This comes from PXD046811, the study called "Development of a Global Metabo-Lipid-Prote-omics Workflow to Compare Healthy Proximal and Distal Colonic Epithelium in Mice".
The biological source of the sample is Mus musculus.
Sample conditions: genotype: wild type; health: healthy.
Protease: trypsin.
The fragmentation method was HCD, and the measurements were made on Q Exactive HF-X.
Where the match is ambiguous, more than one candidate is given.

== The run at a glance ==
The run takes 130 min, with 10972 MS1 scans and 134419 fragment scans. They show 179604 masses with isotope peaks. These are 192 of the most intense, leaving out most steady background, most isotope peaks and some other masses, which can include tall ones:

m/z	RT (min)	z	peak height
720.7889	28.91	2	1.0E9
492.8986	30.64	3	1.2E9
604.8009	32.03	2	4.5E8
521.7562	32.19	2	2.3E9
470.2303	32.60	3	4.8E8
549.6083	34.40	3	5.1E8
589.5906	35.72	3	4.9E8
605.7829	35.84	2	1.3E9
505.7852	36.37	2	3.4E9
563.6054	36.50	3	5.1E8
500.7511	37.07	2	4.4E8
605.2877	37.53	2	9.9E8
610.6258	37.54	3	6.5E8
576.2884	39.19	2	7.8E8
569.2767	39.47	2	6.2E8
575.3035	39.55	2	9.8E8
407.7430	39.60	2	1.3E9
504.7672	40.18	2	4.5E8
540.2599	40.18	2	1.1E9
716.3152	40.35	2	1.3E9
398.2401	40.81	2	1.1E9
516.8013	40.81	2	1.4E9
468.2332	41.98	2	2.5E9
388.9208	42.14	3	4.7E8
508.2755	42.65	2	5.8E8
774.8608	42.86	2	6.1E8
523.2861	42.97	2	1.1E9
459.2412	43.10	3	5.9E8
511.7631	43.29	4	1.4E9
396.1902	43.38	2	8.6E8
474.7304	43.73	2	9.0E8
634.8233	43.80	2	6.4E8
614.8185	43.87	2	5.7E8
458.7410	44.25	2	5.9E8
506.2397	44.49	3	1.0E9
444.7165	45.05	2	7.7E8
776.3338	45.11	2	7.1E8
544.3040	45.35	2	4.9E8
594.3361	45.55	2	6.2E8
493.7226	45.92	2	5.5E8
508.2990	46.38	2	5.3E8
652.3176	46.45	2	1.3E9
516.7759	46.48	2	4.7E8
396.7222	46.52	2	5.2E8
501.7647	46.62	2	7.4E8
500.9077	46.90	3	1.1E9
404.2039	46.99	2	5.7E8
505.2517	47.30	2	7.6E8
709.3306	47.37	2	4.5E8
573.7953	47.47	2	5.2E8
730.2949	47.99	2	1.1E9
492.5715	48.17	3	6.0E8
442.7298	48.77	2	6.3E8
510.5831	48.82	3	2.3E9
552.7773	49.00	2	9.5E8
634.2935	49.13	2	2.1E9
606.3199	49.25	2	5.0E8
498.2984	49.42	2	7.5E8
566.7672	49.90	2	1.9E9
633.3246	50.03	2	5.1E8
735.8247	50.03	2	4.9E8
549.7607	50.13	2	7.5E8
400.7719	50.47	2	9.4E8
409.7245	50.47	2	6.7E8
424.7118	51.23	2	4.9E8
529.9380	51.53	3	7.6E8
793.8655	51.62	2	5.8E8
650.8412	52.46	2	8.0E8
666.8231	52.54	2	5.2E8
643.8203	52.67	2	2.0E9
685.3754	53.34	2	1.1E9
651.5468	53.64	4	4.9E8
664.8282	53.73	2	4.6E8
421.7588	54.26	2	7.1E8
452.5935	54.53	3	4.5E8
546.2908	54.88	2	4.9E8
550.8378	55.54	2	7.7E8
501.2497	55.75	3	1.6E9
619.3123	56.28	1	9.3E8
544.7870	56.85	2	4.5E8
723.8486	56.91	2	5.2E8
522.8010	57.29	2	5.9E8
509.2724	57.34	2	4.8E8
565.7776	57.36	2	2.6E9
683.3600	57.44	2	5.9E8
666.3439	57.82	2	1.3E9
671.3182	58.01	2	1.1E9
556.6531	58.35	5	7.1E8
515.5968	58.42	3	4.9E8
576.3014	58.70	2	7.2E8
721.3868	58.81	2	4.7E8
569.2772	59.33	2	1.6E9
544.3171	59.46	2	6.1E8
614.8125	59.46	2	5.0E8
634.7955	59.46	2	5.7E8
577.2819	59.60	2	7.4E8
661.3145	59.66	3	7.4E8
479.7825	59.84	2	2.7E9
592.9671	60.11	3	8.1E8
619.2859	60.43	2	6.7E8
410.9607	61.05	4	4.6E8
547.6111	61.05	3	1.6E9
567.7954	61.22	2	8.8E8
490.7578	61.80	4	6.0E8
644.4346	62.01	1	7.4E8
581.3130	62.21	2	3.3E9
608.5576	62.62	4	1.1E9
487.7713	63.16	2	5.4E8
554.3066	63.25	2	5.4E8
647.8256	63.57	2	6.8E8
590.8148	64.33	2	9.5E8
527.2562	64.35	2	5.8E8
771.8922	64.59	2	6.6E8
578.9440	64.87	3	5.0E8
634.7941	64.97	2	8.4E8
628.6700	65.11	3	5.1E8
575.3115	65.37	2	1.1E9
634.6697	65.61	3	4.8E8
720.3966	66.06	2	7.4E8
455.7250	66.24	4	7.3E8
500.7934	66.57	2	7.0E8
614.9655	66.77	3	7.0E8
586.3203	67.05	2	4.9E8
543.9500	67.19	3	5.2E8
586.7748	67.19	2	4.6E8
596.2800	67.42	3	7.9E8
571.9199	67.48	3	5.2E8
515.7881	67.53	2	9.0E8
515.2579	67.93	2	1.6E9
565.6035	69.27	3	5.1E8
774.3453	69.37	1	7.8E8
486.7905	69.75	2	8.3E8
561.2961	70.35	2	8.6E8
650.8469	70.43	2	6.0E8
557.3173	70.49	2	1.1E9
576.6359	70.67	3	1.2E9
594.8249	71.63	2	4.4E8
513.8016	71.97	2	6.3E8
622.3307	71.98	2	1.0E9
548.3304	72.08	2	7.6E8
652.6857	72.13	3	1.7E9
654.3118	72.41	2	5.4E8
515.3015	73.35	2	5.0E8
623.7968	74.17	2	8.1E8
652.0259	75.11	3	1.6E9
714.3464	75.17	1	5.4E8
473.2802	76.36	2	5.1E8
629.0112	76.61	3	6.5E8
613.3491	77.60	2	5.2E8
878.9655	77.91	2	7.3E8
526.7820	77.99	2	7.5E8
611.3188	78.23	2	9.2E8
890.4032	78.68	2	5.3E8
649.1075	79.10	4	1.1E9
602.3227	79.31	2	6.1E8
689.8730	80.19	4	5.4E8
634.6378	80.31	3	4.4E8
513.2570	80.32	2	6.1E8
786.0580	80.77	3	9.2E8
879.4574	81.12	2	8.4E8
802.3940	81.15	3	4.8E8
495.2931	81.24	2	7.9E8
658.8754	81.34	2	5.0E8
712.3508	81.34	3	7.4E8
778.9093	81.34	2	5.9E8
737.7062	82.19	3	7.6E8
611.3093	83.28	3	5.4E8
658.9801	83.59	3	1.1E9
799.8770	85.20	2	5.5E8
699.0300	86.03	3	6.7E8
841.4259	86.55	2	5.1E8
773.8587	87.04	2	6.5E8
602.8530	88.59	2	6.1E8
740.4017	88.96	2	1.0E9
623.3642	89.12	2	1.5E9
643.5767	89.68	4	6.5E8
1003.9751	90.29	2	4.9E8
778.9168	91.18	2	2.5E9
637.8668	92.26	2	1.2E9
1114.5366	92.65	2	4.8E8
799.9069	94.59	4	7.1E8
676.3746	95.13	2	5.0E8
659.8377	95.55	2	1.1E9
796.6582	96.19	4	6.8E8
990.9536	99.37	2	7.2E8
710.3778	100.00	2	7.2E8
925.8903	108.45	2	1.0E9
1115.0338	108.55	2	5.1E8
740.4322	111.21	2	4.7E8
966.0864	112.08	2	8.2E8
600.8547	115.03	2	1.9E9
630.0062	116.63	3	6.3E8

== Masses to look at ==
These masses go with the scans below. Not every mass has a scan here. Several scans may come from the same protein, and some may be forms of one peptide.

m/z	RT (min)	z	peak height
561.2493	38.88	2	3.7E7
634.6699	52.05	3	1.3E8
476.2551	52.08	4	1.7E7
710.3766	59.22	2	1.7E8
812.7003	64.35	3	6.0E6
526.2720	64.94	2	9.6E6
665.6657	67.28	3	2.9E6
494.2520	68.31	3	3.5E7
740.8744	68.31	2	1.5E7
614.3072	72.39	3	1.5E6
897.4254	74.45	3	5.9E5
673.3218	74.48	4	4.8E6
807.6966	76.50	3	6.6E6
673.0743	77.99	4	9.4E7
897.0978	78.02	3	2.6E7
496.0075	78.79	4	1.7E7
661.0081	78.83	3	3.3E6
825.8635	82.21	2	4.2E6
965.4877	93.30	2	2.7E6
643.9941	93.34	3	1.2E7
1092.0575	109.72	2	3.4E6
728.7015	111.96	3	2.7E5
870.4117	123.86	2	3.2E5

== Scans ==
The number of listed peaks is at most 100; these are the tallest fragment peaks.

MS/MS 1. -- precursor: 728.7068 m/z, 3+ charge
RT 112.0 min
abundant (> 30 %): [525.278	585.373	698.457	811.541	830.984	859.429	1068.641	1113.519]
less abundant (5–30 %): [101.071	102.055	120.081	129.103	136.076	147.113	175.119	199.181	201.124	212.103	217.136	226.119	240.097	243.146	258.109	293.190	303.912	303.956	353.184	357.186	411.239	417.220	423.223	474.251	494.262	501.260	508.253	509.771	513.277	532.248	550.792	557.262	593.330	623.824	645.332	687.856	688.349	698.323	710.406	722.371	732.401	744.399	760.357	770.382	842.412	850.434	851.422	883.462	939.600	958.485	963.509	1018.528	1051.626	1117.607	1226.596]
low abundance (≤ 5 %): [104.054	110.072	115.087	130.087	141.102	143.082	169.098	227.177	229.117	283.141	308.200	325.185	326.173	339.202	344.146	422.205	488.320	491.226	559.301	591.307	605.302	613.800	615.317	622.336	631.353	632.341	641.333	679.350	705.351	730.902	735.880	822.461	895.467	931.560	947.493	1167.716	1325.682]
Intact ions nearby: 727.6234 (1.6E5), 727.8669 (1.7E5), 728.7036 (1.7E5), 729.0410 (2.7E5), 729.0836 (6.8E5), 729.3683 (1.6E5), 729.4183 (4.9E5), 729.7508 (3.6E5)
Possible peptides: {"N[Deamidated]RLQQELDDLVVDLDNQR": "95%"}
Matched peaks: 101.071 immonium Q; 102.055 immonium E; 175.119 y1; 344.146 internal LDD; 417.220 y3; 491.226 b8-NH3^2+; 513.277 b4; 532.248 y4; 557.262 b9^2+; 613.800 b10^2+; 641.333 b5; 645.332 y5; 760.357 y6; 770.382 b6; 842.412 y7-NH3; 859.429 y7; 883.462 b7; 958.485 y8; 1113.519 b9; 1226.596 b10; 1325.682 b11

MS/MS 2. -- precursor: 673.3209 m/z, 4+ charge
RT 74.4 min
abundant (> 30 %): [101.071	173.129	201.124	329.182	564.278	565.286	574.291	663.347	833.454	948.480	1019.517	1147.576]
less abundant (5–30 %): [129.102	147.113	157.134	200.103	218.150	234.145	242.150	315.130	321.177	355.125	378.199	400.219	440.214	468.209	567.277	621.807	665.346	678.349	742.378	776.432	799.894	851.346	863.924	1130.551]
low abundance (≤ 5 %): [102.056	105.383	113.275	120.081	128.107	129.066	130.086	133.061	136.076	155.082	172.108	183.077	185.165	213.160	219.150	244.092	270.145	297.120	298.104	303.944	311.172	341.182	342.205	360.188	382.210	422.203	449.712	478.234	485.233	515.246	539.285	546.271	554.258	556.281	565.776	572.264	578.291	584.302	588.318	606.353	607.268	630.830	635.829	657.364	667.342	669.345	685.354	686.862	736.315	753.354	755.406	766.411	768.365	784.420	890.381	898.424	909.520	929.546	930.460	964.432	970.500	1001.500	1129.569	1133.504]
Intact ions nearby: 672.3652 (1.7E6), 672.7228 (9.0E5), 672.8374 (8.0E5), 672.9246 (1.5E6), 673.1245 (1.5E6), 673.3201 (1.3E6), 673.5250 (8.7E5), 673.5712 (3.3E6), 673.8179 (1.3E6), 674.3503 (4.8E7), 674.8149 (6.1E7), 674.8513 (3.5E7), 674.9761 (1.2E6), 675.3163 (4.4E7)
Possible peptides: {"LRQLEDERN[Deamidated]SLQDQLDEEMEAK": "95%"}
Matched peaks: 101.071 immonium Q; 102.056 immonium E; 129.102 y1-H2O; 130.086 y1-NH3; 147.113 y1; 201.124 y2-NH3; 218.150 y2; 329.182 y3-H2O; 478.234 y4; 578.291 b9^2+; 621.807 b10^2+; 669.345 b11-H2O^2+; 678.349 b11^2+; 736.315 y6; 742.378 b12^2+; 755.406 b6; 799.894 b13^2+; 851.346 y7; 863.924 b14^2+; 964.432 y8

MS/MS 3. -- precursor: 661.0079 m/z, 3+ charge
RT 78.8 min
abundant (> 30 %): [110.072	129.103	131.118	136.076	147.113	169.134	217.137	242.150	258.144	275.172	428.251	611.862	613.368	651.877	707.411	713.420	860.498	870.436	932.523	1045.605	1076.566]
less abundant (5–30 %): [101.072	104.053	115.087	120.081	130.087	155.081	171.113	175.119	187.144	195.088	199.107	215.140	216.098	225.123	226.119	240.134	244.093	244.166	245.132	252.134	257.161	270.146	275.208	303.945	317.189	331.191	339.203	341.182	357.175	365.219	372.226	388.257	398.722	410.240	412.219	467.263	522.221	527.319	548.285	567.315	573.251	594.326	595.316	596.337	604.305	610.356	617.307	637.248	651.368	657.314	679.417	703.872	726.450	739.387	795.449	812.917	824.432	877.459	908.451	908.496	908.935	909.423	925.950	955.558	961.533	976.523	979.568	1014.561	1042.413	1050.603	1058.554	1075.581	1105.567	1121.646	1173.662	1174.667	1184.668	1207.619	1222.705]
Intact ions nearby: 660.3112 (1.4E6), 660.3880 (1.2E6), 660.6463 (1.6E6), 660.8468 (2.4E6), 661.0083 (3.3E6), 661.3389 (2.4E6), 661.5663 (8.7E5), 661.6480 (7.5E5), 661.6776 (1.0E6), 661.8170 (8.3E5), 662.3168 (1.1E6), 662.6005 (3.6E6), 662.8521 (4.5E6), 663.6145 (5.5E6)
Possible peptides: {"LQDFASTIEVMEEGKKR": "90%"}
Matched peaks: 101.072 immonium Q; 104.053 immonium M; 120.081 immonium F; 175.119 y1; 225.123 b2-NH3; 242.150 b2; 357.175 b3; 703.872 y12^2+; 739.387 y13^2+; 812.917 y14^2+; 870.436 y15^2+; 877.459 y7; 925.950 y16-NH3^2+; 976.523 y8; 1105.567 y9
Looks chimeric with: IMNTFSVVPSPK (2+), giving 147.113 y1; 244.166 y2; 245.132 b2; 428.251 y4; 527.319 y5; 713.420 y7; 961.533 y9; 1075.581 y10

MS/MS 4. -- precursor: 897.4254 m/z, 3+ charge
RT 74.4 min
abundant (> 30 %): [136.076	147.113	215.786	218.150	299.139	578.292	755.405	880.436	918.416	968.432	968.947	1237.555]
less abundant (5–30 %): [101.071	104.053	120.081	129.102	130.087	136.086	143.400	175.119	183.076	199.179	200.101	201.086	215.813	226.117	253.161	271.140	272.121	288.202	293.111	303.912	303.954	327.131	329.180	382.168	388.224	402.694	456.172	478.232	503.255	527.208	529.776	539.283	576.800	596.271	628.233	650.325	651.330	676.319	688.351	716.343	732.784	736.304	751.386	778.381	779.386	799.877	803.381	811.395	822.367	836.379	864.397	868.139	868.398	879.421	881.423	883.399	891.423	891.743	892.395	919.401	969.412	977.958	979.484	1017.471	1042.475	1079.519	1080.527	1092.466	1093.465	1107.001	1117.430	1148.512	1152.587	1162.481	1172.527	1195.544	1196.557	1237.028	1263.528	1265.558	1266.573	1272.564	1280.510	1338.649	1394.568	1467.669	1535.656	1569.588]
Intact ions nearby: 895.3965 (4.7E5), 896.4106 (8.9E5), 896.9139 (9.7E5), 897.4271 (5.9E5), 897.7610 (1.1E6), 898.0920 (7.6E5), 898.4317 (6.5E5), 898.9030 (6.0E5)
Same neutral mass as scan 2, in a different charge state and at about the same time. The peaks in common include that scan's b6, b9^2+, b13^2+, y1, y2, y4 and y6.
Possible peptides: {"LRQLEDERN[Deamidated]SLQDQLDEEMEAK": "85%"}
Matched peaks: 101.071 immonium Q; 104.053 immonium M; 129.102 y1-H2O; 130.087 y1-NH3; 147.113 y1; 218.150 y2; 253.161 b2-NH3; 329.180 y3-H2O; 478.232 y4; 578.292 b9^2+; 736.304 y6; 755.405 b6; 799.877 b13^2+; 891.423 prec-H2O^3+; 891.743 prec-NH3^3+; 968.432 y16^2+; 968.947 b16-H2O^2+; 977.958 b16^2+; 1042.475 b17^2+; 1092.466 y9; 1093.465 y9 iso1; 1107.001 b18^2+; 1172.527 b19^2+; 1272.564 b21^2+; 1338.649 b11-NH3; 1535.656 y13

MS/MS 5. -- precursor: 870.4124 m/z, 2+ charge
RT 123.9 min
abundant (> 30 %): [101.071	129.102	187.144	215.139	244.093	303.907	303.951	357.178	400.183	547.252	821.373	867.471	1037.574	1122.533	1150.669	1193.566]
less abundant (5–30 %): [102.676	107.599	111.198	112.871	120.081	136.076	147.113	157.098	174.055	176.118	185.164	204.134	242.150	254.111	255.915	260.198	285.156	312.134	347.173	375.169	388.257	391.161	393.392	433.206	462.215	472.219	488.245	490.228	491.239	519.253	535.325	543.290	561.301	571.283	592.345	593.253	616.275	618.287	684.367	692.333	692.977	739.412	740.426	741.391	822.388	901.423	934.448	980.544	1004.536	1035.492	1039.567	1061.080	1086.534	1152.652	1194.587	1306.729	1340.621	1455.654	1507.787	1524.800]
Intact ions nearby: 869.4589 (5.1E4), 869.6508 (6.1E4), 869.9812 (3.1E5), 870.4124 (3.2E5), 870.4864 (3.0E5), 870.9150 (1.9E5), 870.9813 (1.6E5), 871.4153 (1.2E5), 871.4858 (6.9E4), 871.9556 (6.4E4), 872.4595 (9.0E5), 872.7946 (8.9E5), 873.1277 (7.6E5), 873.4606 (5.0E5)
Possible peptides: {"[Carbamyl]-LQDFASTIEVMEEGK": "90%"}
Matched peaks: 101.071 immonium Q; 120.081 immonium F; 129.102 a1; 147.113 y1; 157.098 b1; 204.134 y2; 285.156 b2; 391.161 internal QDF; 400.183 b3; 462.215 y4; 519.253 a4; 547.252 b4; 593.253 y5; 618.287 b5; 692.333 y6; 821.373 y7; 934.448 y8; 1035.492 y9; 1122.533 y10; 1193.566 y11; 1340.621 y12; 1455.654 y13

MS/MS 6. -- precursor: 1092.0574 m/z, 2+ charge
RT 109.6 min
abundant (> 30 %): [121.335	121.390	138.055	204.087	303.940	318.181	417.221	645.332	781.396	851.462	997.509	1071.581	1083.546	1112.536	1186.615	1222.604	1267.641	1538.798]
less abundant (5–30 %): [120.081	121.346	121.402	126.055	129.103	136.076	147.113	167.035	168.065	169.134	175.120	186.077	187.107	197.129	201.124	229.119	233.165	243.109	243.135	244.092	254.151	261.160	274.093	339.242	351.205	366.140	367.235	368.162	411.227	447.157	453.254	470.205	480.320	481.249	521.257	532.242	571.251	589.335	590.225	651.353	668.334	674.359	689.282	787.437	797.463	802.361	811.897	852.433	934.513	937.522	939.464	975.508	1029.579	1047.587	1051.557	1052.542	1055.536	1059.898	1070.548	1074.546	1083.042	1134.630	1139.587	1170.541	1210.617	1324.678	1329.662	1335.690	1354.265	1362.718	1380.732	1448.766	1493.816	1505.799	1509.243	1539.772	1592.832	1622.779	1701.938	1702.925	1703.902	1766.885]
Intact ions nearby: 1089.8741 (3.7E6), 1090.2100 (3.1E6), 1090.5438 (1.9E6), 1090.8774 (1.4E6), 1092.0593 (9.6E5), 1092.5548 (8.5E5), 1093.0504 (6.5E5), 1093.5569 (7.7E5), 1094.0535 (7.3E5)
Relative to scan 1, the neutral mass is about 1.00 Da lighter. Recurring here: scan 1's y1, y3, y4 and y5. Moved by the same mass: that scan's b9 to 1112.536, b11 to 1324.678.
Possible peptides: {"NRLQQELDDLVVDLDNQR": "90%"}
Matched peaks: 175.120 y1; 417.221 y3; 532.242 y4; 645.332 y5; 997.509 b8; 1071.581 y9; 1083.042 prec-H2O^2+; 1083.546 prec-NH3^2+; 1112.536 b9; 1186.615 y10; 1324.678 b11; 1538.798 b13; 1766.885 b15
Looks chimeric with: IFGYPVGIIGNNGVLFSESAK (2+), giving 147.113 y1; 261.160 b2; 318.181 b3; 481.249 b4; 521.257 y5; 1222.604 y12; 1335.690 y13; 1505.799 y15

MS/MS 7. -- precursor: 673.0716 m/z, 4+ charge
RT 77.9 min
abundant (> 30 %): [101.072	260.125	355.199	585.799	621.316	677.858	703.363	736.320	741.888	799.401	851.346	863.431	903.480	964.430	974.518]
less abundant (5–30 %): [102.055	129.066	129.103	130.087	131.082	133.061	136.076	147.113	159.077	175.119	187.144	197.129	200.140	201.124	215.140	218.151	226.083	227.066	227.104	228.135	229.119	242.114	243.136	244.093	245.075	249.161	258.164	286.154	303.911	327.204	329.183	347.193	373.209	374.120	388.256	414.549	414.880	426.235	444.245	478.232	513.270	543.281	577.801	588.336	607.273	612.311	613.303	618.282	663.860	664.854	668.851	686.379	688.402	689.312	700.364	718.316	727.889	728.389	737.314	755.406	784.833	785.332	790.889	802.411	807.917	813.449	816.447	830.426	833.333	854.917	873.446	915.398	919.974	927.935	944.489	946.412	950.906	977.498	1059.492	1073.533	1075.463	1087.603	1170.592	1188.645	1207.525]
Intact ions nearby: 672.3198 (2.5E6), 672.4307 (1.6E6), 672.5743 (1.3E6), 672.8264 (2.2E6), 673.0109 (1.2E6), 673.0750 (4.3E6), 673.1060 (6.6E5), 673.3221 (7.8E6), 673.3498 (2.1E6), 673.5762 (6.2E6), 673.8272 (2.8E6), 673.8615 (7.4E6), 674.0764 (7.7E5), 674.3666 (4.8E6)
Compared with scan 4, the neutral mass is about 1.00 Da lighter. The peaks in common include scan 4's b6, y1, y2, y4 and y6. Shifted by that mass, divided by the ion's charge: that scan's b9^2+ to 577.801.
Possible peptides: {"LRQLEDERNSLQDQLDEEMEAK": "99%"}
Matched peaks: 101.072 immonium Q; 102.055 immonium E; 129.103 y1-H2O; 130.087 y1-NH3; 147.113 y1; 200.140 y2-H2O; 201.124 y2-NH3; 215.140 internal LE-CO; 218.151 y2; 227.066 internal ED-H2O; 229.119 internal LD; 243.136 internal LE; 244.093 internal QD; 245.075 internal ED; 286.154 internal ER; 329.183 y3-H2O; 347.193 y3; 374.120 internal EDE; 414.549 b10^3+; 414.880 b10^3+ iso1; 478.232 y4; 577.801 b9^2+; 607.273 y5; 612.311 b10-H2O^2+; 621.316 b10^2+; 668.851 b11-H2O^2+; 677.858 b11^2+; 736.320 y6; 741.888 b12^2+; 755.406 b6; 790.889 b13-NH3^2+; 799.401 b13^2+; 833.333 y7-H2O; 851.346 y7; 854.917 b14-NH3^2+; 863.431 b14^2+; 919.974 b15^2+; 946.412 y8-H2O; 964.430 y8; 1075.463 y9-NH3; 1207.525 y10
Looks chimeric with: SATLASIDAELQK (2+), giving 159.077 b2; 260.125 b3; 373.209 b4; 388.256 y3; 444.245 b5; 588.336 y5; 703.363 y6; 816.447 y7; 830.426 b9; 903.480 y8; 974.518 y9; 1087.603 y10; 1188.645 y11

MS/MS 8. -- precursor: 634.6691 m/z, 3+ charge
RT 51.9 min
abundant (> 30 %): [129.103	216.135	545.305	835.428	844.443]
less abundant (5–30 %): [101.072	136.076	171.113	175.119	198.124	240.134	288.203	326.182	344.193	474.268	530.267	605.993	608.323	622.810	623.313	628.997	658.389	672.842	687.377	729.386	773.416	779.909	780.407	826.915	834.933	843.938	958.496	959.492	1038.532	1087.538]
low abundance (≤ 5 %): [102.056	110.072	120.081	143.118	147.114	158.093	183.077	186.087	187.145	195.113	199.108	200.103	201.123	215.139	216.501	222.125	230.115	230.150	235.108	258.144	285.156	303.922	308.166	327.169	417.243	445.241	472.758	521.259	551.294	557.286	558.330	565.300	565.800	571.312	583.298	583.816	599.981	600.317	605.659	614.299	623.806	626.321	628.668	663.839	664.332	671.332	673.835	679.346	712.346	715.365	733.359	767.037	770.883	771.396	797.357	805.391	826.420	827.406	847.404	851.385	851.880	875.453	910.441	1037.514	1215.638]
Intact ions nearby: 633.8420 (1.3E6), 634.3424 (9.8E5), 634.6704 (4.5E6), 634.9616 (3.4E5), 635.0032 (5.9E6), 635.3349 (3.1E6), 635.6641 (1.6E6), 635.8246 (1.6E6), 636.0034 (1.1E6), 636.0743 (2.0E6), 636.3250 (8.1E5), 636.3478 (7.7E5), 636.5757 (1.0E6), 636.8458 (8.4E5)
Possible peptides: {"SKQTLEKENADLAGELR": "99%"}
Matched peaks: 101.072 immonium Q; 102.056 immonium E; 158.093 y1-NH3; 175.119 y1; 186.087 internal NA; 187.145 internal TL-CO; 198.124 b2-H2O; 199.108 b2-NH3; 215.139 internal TL; 216.135 b2; 230.115 internal QT; 230.150 internal EK-CO; 240.134 internal EK-H2O; 258.144 internal EK; 288.203 y2; 326.182 b3-H2O; 327.169 b3-NH3; 344.193 b3; 417.243 y3; 445.241 b4; 472.758 b8^2+; 474.268 y4; 521.259 b9-NH3^2+; 545.305 y5; 558.330 b5; 565.300 b10^2+; 565.800 b10^2+ iso1; 605.659 y16^3+; 605.993 y16^3+ iso1; 608.323 y11^2+; 614.299 b11-NH3^2+; 622.810 b11^2+; 623.313 b11^2+ iso1; 628.668 prec-H2O^3+; 628.997 prec-NH3^3+; 658.389 y6; 663.839 y12-H2O^2+; 664.332 y12-NH3^2+; 672.842 y12^2+; 679.346 b12^2+; 729.386 y13^2+; 771.396 y14-NH3^2+; 773.416 y7; 779.909 y14^2+; 780.407 y14^2+ iso1; 834.933 y15-H2O^2+; 835.428 y15-NH3^2+; 843.938 y15^2+; 958.496 y9; 1087.538 y10; 1215.638 y11

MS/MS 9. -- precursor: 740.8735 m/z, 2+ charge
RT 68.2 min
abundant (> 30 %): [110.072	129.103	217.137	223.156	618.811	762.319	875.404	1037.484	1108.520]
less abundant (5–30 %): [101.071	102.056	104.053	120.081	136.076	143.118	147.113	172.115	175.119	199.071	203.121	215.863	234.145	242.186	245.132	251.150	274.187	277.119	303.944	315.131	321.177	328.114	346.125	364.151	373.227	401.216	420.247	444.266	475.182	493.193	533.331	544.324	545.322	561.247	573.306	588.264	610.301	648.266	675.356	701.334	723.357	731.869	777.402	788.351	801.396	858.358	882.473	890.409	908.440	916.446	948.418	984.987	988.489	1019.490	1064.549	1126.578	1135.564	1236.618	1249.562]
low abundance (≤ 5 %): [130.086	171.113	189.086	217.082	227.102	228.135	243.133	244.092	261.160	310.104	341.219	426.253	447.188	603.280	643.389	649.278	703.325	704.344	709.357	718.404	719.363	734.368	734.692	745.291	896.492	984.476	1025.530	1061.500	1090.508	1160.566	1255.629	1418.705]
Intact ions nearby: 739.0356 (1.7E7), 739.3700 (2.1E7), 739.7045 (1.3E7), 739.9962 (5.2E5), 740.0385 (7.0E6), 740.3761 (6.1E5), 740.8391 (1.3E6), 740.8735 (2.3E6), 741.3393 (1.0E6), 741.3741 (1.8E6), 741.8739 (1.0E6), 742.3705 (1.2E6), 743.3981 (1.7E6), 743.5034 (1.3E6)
Possible peptides: {"MLKAEMEDLVSSK": "99%"}
Matched peaks: 102.056 immonium E; 104.053 immonium M; 129.103 y1-H2O; 130.086 y1-NH3; 147.113 y1; 217.137 a2; 234.145 y2; 245.132 b2; 321.177 y3; 373.227 b3; 420.247 y4; 426.253 b4-H2O; 444.266 b4; 533.331 y5; 573.306 b5; 610.301 y11-NH3^2+; 618.811 y11^2+; 675.356 y12^2+; 704.344 b6; 731.869 prec-H2O^2+; 777.402 y7; 908.440 y8; 948.418 b8; 1037.484 y9; 1061.500 b9; 1090.508 y10-H2O; 1108.520 y10; 1160.566 b10; 1236.618 y11
Looks chimeric with: ESEFLLNSC[Carbamidomethyl]PER (2+), giving 175.119 y1; 217.082 b2; 346.125 b3; 401.216 y3; 493.193 b4; 561.247 y4; 719.363 b6; 762.319 y6; 875.404 y7; 988.489 y8; 1135.564 y9

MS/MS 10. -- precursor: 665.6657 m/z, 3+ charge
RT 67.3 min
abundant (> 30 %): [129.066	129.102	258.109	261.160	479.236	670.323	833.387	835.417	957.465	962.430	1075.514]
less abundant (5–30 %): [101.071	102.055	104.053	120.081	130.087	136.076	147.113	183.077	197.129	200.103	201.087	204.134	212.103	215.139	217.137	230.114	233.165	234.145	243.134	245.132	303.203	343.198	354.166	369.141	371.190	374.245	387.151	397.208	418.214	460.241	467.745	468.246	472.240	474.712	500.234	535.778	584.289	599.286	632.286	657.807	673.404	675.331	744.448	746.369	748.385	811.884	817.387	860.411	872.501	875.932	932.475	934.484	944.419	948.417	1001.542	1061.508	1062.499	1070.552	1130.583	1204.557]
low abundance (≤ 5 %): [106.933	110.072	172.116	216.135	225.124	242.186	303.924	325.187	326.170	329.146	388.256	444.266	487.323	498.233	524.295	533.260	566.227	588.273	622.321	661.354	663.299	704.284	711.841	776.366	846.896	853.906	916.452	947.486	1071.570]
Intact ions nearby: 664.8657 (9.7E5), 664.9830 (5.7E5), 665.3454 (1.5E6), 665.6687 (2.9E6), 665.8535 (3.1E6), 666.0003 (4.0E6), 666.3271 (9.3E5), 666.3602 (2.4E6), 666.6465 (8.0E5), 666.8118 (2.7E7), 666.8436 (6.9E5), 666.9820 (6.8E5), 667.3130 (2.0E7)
Against scan 9, this peptide measures about 514.24 Da heavier. The peaks in common include that scan's b2, b4, b8, b9 and y1. Moved by the same mass, divided by the ion's charge: that scan's y2 to 748.385 (y7 here), y3 to 835.417 (y8 here), y4 to 934.484 (y9 here), y11^2+ to 875.932 (y16^2+ here), y12^2+ to 932.475 (y17^2+ here).
Possible peptides: {"MLKAEMEDLVSSKDDVGK": "99%"}
Matched peaks: 102.055 immonium E; 104.053 immonium M; 129.102 y1-H2O; 130.087 y1-NH3; 147.113 y1; 204.134 y2; 217.137 a2; 245.132 b2; 303.203 y3; 387.151 internal DDVG; 418.214 y8^2+; 444.266 b4; 467.745 y9^2+; 474.712 b8^2+; 533.260 y5; 584.289 y16^3+; 661.354 y6; 711.841 y13^2+; 748.385 y7; 776.366 y14^2+; 811.884 y15^2+; 833.387 b7; 835.417 y8; 846.896 b15^2+; 875.932 y16^2+; 932.475 y17^2+; 934.484 y9; 948.417 b8; 1061.508 b9
Looks chimeric with: FLIPNASQPESK (2+), giving 234.145 y2; 261.160 b2; 374.245 b3; 460.241 y4; 675.331 y6; 746.369 y7; 860.411 y8; 957.465 y9; 1070.552 y10

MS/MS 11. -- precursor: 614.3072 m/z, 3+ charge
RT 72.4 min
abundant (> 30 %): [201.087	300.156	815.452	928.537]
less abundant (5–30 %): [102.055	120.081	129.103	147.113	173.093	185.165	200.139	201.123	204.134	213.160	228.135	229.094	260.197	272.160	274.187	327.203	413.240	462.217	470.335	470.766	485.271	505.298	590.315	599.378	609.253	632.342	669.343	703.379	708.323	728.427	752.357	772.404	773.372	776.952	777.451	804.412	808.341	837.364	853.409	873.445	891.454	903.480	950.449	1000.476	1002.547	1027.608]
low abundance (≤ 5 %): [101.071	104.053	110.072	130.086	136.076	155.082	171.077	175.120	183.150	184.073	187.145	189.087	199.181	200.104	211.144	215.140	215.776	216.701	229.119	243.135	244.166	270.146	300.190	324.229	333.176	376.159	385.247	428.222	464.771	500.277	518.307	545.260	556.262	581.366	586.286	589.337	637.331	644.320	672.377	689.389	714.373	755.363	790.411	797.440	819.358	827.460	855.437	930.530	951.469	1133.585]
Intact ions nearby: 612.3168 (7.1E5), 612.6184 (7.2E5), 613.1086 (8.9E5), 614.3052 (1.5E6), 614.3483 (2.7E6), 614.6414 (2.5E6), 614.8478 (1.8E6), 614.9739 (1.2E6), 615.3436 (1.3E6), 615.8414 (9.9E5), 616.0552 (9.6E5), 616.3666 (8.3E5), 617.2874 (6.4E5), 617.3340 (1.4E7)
Against scan 5, the neutral mass is about 101.09 Da heavier. The peaks in common include that scan's y1, y2 and y4.
Possible peptides: {"KLQDFASTIEVM[Oxidation]EEGK": "99%"}
Matched peaks: 101.071 immonium Q; 102.055 immonium E; 104.053 immonium M; 120.081 immonium F; 129.103 y1-H2O; 130.086 y1-NH3; 147.113 y1; 204.134 y2; 243.135 b4^2+; 333.176 y3; 462.217 y4; 485.271 b4; 545.260 y5-CH4SO; 609.253 y5; 632.342 b5; 703.379 b6; 708.323 y6; 772.404 b7-H2O; 773.372 b7-NH3; 790.411 b7; 819.358 y7-H2O; 837.364 y7; 873.445 b8-H2O; 891.454 b8; 950.449 y8; 1133.585 b10
Looks chimeric with: AEVLSEEPILK (2+), giving 201.087 b2; 260.197 y2; 300.156 b3; 413.240 b4; 470.335 y4; 599.378 y5; 815.452 y7; 928.537 y8; 1027.608 y9

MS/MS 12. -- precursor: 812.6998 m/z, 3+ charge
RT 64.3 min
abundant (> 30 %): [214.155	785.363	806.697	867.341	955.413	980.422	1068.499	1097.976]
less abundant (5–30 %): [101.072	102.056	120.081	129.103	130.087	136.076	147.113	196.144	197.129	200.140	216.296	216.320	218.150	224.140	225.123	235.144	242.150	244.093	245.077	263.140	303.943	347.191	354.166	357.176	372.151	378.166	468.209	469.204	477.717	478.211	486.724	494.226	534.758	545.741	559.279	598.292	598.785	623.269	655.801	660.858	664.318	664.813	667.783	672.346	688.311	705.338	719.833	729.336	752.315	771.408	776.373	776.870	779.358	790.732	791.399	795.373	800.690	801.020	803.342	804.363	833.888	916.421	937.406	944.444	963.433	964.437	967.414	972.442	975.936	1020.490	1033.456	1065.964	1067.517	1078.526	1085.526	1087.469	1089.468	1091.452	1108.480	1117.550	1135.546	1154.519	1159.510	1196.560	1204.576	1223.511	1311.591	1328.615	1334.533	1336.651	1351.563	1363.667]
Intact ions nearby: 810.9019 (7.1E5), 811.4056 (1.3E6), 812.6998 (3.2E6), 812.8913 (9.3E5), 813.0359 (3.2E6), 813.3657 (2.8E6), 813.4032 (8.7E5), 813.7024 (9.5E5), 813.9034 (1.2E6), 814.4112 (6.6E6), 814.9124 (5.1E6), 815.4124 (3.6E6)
Compared with scan 7, the neutral mass is about 253.18 Da lighter. The peaks in common include that scan's y1, y2 and y3.
Possible peptides: {"QLEDERNSLQDQLDEEM[Oxidation]EAK": "99%"}
Matched peaks: 101.072 a1; 102.056 immonium E; 129.103 y1-H2O; 130.087 y1-NH3; 147.113 y1; 200.140 y2-H2O; 214.155 a2; 218.150 y2; 224.140 b2-H2O; 225.123 b2-NH3; 242.150 b2; 244.093 internal QD; 245.077 internal ED; 347.191 y3; 354.166 b3-NH3; 357.176 internal LQD; 372.151 internal QDQ; 468.209 b4-H2O; 477.717 b8-H2O^2+; 478.211 b8-NH3^2+; 486.724 b8^2+; 494.226 y4; 534.758 b9-NH3^2+; 545.741 y9-H2O^2+; 598.292 b10-H2O^2+; 598.785 b10-NH3^2+; 623.269 y5; 655.801 b11-H2O^2+; 664.813 b11^2+; 667.783 y11-NH3^2+; 719.833 b12-H2O^2+; 752.315 y6; 776.373 b13-H2O^2+; 776.870 b13-NH3^2+; 803.342 y7-CH4SO; 806.697 prec-H2O^3+; 833.888 b14-H2O^2+; 867.341 y7; 916.421 y8-CH4SO; 944.444 a8; 955.413 b8-NH3; 963.433 b16-NH3^2+; 967.414 y16-NH3^2+; 972.442 b8; 975.936 y16^2+; 980.422 y8; 1033.456 y17^2+; 1067.517 b9-H2O; 1068.499 b9-NH3; 1085.526 b9; 1089.468 y18-NH3^2+; 1091.452 y9-NH3; 1097.976 y18^2+; 1108.480 y9; 1154.519 y19^2+; 1159.510 y10-CH4SO; 1196.560 b10-NH3; 1223.511 y10; 1311.591 b11-NH3; 1328.615 b11; 1334.533 y11-NH3; 1351.563 y11

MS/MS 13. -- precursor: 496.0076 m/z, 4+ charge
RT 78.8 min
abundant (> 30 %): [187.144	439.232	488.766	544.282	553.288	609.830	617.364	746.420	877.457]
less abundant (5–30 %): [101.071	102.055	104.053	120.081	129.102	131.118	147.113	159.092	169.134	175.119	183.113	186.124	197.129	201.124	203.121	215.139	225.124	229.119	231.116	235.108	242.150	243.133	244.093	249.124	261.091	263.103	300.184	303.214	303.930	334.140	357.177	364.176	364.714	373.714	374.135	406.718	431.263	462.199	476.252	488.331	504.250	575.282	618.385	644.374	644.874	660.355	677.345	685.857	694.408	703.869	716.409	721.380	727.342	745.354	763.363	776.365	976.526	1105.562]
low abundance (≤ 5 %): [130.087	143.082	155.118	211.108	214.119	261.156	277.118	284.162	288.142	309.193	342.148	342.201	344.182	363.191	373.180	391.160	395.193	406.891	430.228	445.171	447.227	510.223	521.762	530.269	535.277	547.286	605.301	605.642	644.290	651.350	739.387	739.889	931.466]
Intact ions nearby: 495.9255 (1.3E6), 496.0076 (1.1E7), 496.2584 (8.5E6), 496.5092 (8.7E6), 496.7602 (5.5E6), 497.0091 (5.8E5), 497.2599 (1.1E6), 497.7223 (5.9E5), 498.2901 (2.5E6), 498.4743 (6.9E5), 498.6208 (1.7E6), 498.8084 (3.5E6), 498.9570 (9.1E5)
Same neutral mass as scan 3, at another charge and at about the same time. The peaks in common include that scan's b2, b3, y1, y7, y8, y9, y12^2+ and y13^2+.
Possible peptides: {"LQDFASTIEVMEEGKKR": "99%"}
Matched peaks: 101.071 immonium Q; 102.055 immonium E; 104.053 immonium M; 120.081 immonium F; 175.119 y1; 186.124 internal GK; 187.144 internal TI-CO; 197.129 internal TI-H2O; 201.124 internal EV-CO; 203.121 internal VM-CO; 211.108 internal EV-H2O; 215.139 internal TI; 225.124 b2-NH3; 229.119 internal EV; 231.116 internal VM; 235.108 internal DF-CO; 242.150 b2; 243.133 internal IE; 244.093 internal QD; 261.091 internal ME; 263.103 internal DF; 300.184 y5-H2O^2+; 303.214 y2; 309.193 y5^2+; 334.140 internal DFA; 342.201 internal IEV; 344.182 internal TIE; 357.177 b3; 373.714 y6^2+; 391.160 internal QDF; 406.891 y10^3+; 430.228 y7-H2O^2+; 439.232 y7^2+; 462.199 internal QDFA; 476.252 a4; 488.331 y4; 488.766 y8^2+; 504.250 b4; 544.282 y9-H2O^2+; 547.286 a5; 553.288 y9^2+; 575.282 b5; 609.830 y10^2+; 651.350 y11-H2O^2+; 660.355 y11^2+; 703.869 y12^2+; 739.387 y13^2+; 739.889 y13^2+ iso1; 745.354 b7-H2O; 746.420 y6; 763.363 b7; 877.457 y7; 976.526 y8; 1105.562 y9

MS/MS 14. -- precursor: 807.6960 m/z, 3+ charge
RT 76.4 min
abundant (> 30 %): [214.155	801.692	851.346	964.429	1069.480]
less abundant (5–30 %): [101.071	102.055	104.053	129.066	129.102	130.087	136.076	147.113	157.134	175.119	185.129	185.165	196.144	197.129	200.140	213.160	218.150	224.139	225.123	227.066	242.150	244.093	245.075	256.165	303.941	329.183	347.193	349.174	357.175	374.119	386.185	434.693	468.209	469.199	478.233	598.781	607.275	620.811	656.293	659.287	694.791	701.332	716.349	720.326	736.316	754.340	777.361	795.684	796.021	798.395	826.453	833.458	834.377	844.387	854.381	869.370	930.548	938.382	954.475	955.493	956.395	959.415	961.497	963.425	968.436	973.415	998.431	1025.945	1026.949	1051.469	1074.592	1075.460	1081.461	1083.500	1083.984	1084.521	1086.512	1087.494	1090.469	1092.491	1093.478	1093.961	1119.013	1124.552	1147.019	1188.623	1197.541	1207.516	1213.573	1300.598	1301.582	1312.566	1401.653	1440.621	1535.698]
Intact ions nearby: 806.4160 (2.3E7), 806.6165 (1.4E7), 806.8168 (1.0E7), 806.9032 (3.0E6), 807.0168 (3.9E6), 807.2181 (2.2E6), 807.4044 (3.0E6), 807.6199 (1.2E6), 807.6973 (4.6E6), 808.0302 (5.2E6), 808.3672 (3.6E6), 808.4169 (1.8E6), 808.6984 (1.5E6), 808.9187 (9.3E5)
Relative to scan 4, the neutral mass is about 269.19 Da lighter. Recurring here: scan 4's y1, y2, y4, y6 and y16^2+.
Possible peptides: {"QLEDERN[Deamidated]SLQDQLDEEMEAK": "98%"}
Matched peaks: 101.071 a1; 102.055 immonium E; 104.053 immonium M; 129.102 y1-H2O; 130.087 y1-NH3; 147.113 y1; 200.140 y2-H2O; 214.155 a2; 218.150 y2; 224.139 b2-H2O; 225.123 b2-NH3; 227.066 internal ED-H2O; 242.150 b2; 244.093 internal QD; 245.075 internal ED; 329.183 y3-H2O; 347.193 y3; 357.175 internal LQD; 374.119 internal EDE; 386.185 b6^2+; 434.693 b7-H2O^2+; 468.209 b4-H2O; 469.199 b4-NH3; 478.233 y4; 598.781 b10-H2O^2+; 607.275 y5; 656.293 b11-H2O^2+; 659.287 y11-H2O^2+; 720.326 b12-H2O^2+; 736.316 y6; 754.340 b6-NH3; 777.361 b13-NH3^2+; 801.692 prec-H2O^3+; 834.377 b14-H2O^2+; 851.346 y7; 869.370 b7-NH3; 956.395 b8-NH3; 963.425 b16-H2O^2+; 964.429 y8; 968.436 y16^2+; 973.415 b8; 1025.945 y17^2+; 1069.480 b9-NH3; 1075.460 y9-NH3; 1081.461 y18-H2O^2+; 1086.512 b9; 1090.469 y18^2+; 1092.491 y9; 1093.961 b18-NH3^2+; 1147.019 y19^2+; 1197.541 b10-NH3; 1207.516 y10; 1312.566 b11-NH3; 1440.621 b12-NH3; 1535.698 y13

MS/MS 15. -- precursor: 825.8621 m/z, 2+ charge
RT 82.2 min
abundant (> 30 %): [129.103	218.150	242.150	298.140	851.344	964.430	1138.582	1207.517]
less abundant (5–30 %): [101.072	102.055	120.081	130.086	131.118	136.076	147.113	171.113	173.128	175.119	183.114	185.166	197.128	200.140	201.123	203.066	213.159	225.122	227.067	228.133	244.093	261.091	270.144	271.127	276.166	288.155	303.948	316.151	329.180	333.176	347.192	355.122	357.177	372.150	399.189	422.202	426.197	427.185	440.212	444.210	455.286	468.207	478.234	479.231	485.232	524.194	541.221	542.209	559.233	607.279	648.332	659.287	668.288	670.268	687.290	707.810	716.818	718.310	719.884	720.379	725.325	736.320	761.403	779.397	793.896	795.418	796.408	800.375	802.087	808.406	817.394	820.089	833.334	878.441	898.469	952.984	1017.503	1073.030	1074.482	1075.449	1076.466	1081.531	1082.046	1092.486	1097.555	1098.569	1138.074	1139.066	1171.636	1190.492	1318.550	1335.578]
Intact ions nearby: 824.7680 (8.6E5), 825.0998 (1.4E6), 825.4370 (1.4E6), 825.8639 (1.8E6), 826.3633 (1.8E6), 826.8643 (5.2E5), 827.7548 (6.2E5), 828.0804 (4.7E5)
Against scan 14, this peptide measures about 770.36 Da lighter. Shared peaks include scan 14's y3, y4, y5, y6, y7, y8, y9 and y10. Moved by the same mass: scan 14's b9 to 316.151 (b3 here).
Possible peptides: {"N[Deamidated]SLQDQLDEEMEAK": "98%"}
Matched peaks: 101.072 immonium Q; 102.055 immonium E; 129.103 y1-H2O; 130.086 y1-NH3; 147.113 y1; 200.140 y2-H2O; 201.123 y2-NH3; 203.066 b2; 218.150 y2; 242.150 internal LQ; 244.093 internal QD; 261.091 internal EM; 288.155 a3; 298.140 b3-H2O; 316.151 b3; 329.180 y3-H2O; 347.192 y3; 357.177 internal LQD; 372.150 internal QDQ; 426.197 b4-H2O; 427.185 b4-NH3; 444.210 b4; 478.234 y4; 541.221 b5-H2O; 542.209 b5-NH3; 559.233 b5; 607.279 y5; 659.287 y11-H2O^2+; 668.288 y11^2+; 670.268 b6-NH3; 687.290 b6; 718.310 y6-H2O; 736.320 y6; 800.375 b7; 833.334 y7-H2O; 851.344 y7; 964.430 y8; 1074.482 y9-H2O; 1092.486 y9; 1190.492 y10-NH3; 1207.517 y10; 1318.550 y11-NH3; 1335.578 y11

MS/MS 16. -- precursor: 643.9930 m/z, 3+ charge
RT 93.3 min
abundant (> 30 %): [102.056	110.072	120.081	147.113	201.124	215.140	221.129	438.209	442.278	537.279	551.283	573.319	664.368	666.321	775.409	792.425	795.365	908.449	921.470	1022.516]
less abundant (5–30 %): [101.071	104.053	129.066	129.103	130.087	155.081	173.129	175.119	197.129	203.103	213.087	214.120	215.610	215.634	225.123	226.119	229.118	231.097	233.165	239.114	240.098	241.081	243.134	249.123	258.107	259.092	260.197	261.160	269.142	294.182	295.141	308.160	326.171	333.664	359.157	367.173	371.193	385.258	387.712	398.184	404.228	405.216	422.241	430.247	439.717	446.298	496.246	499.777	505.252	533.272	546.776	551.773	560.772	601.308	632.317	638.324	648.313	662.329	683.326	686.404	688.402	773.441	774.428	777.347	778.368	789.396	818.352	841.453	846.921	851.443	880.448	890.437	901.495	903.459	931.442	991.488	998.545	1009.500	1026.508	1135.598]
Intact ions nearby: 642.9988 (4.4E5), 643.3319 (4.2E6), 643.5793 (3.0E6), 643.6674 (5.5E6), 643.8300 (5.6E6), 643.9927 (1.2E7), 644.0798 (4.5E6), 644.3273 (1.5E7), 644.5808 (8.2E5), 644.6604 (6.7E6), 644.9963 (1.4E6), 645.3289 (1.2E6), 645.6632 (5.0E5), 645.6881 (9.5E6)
Possible peptides: {"HTQAVEELTEQLEQFK": "99%"}
Matched peaks: 101.071 immonium Q; 102.056 immonium E; 110.072 immonium H; 120.081 immonium F; 129.103 y1-H2O; 130.087 y1-NH3; 147.113 y1; 197.129 internal LT-H2O; 201.124 internal VE-CO; 203.103 internal TE-CO; 213.087 internal TE-H2O; 215.140 internal LT; 225.123 internal EL-H2O; 229.118 internal VE; 231.097 internal TE; 239.114 b2; 240.098 internal EQ-H2O; 241.081 internal EE-H2O; 243.134 internal EL; 258.107 internal EQ; 259.092 internal EE; 269.142 b5^2+; 294.182 y2; 333.664 b6^2+; 359.157 internal TEQ; 367.173 b3; 371.193 internal EQL; 387.712 y6-H2O^2+; 398.184 b7^2+; 404.228 y3-H2O; 405.216 y3-NH3; 422.241 y3; 438.209 b4; 496.246 b9-H2O^2+; 505.252 b9^2+; 533.272 y4-H2O; 537.279 b5; 551.283 y4; 560.772 b10-H2O^2+; 638.324 a6; 648.313 b6-H2O; 664.368 y5; 666.321 b6; 777.347 b7-H2O; 792.425 y6; 795.365 b7; 880.448 a8; 890.437 b8-H2O; 903.459 y7-H2O; 908.449 b8; 921.470 y7; 991.488 b9-H2O; 1009.500 b9; 1022.516 y8; 1135.598 y9

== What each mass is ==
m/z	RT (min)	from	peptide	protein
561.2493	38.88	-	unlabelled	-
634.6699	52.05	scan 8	SKQTLEKENADLAGELR	Myh11
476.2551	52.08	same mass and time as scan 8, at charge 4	SKQTLEKENADLAGELR	Myh11
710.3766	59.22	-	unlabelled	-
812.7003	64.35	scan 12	QLEDERNSLQDQLDEEM[Oxidation]EAK	Myh11
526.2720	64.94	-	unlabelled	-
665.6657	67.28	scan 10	MLKAEMEDLVSSKDDVGK	Myh11
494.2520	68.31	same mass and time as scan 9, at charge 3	MLKAEMEDLVSSK	Myh11
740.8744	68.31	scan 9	MLKAEMEDLVSSK	Myh11
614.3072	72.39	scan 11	KLQDFASTIEVM[Oxidation]EEGK	Myh11
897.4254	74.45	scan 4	LRQLEDERN[Deamidated]SLQDQLDEEMEAK	Myh11
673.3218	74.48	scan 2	LRQLEDERN[Deamidated]SLQDQLDEEMEAK	Myh11
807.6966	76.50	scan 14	QLEDERN[Deamidated]SLQDQLDEEMEAK	Myh11
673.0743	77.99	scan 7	LRQLEDERNSLQDQLDEEMEAK	Myh11
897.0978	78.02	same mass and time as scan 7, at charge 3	LRQLEDERNSLQDQLDEEMEAK	Myh11
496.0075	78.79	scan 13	LQDFASTIEVMEEGKKR	Myh11
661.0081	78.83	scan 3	LQDFASTIEVMEEGKKR	Myh11
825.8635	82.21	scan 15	N[Deamidated]SLQDQLDEEMEAK	Myh11
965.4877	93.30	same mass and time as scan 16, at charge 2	HTQAVEELTEQLEQFK	Myh11
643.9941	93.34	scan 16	HTQAVEELTEQLEQFK	Myh11
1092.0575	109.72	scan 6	NRLQQELDDLVVDLDNQR	Myh11
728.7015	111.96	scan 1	N[Deamidated]RLQQELDDLVVDLDNQR	Myh11
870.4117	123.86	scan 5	[Carbamyl]-LQDFASTIEVMEEGK	Myh11

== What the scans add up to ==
- Scans 1, 2, 3, 4, 5, 6, 7, 8, 9, 10, 11, 12, 13, 14, 15 and 16: 11 peptides of Myosin-11 (Myh11, O08638). These scans cover residues 1201-1216, 1225-1241, 1338-1359, 1379-1396, 1423-1440 and 1508-1525 of its 1972 residues.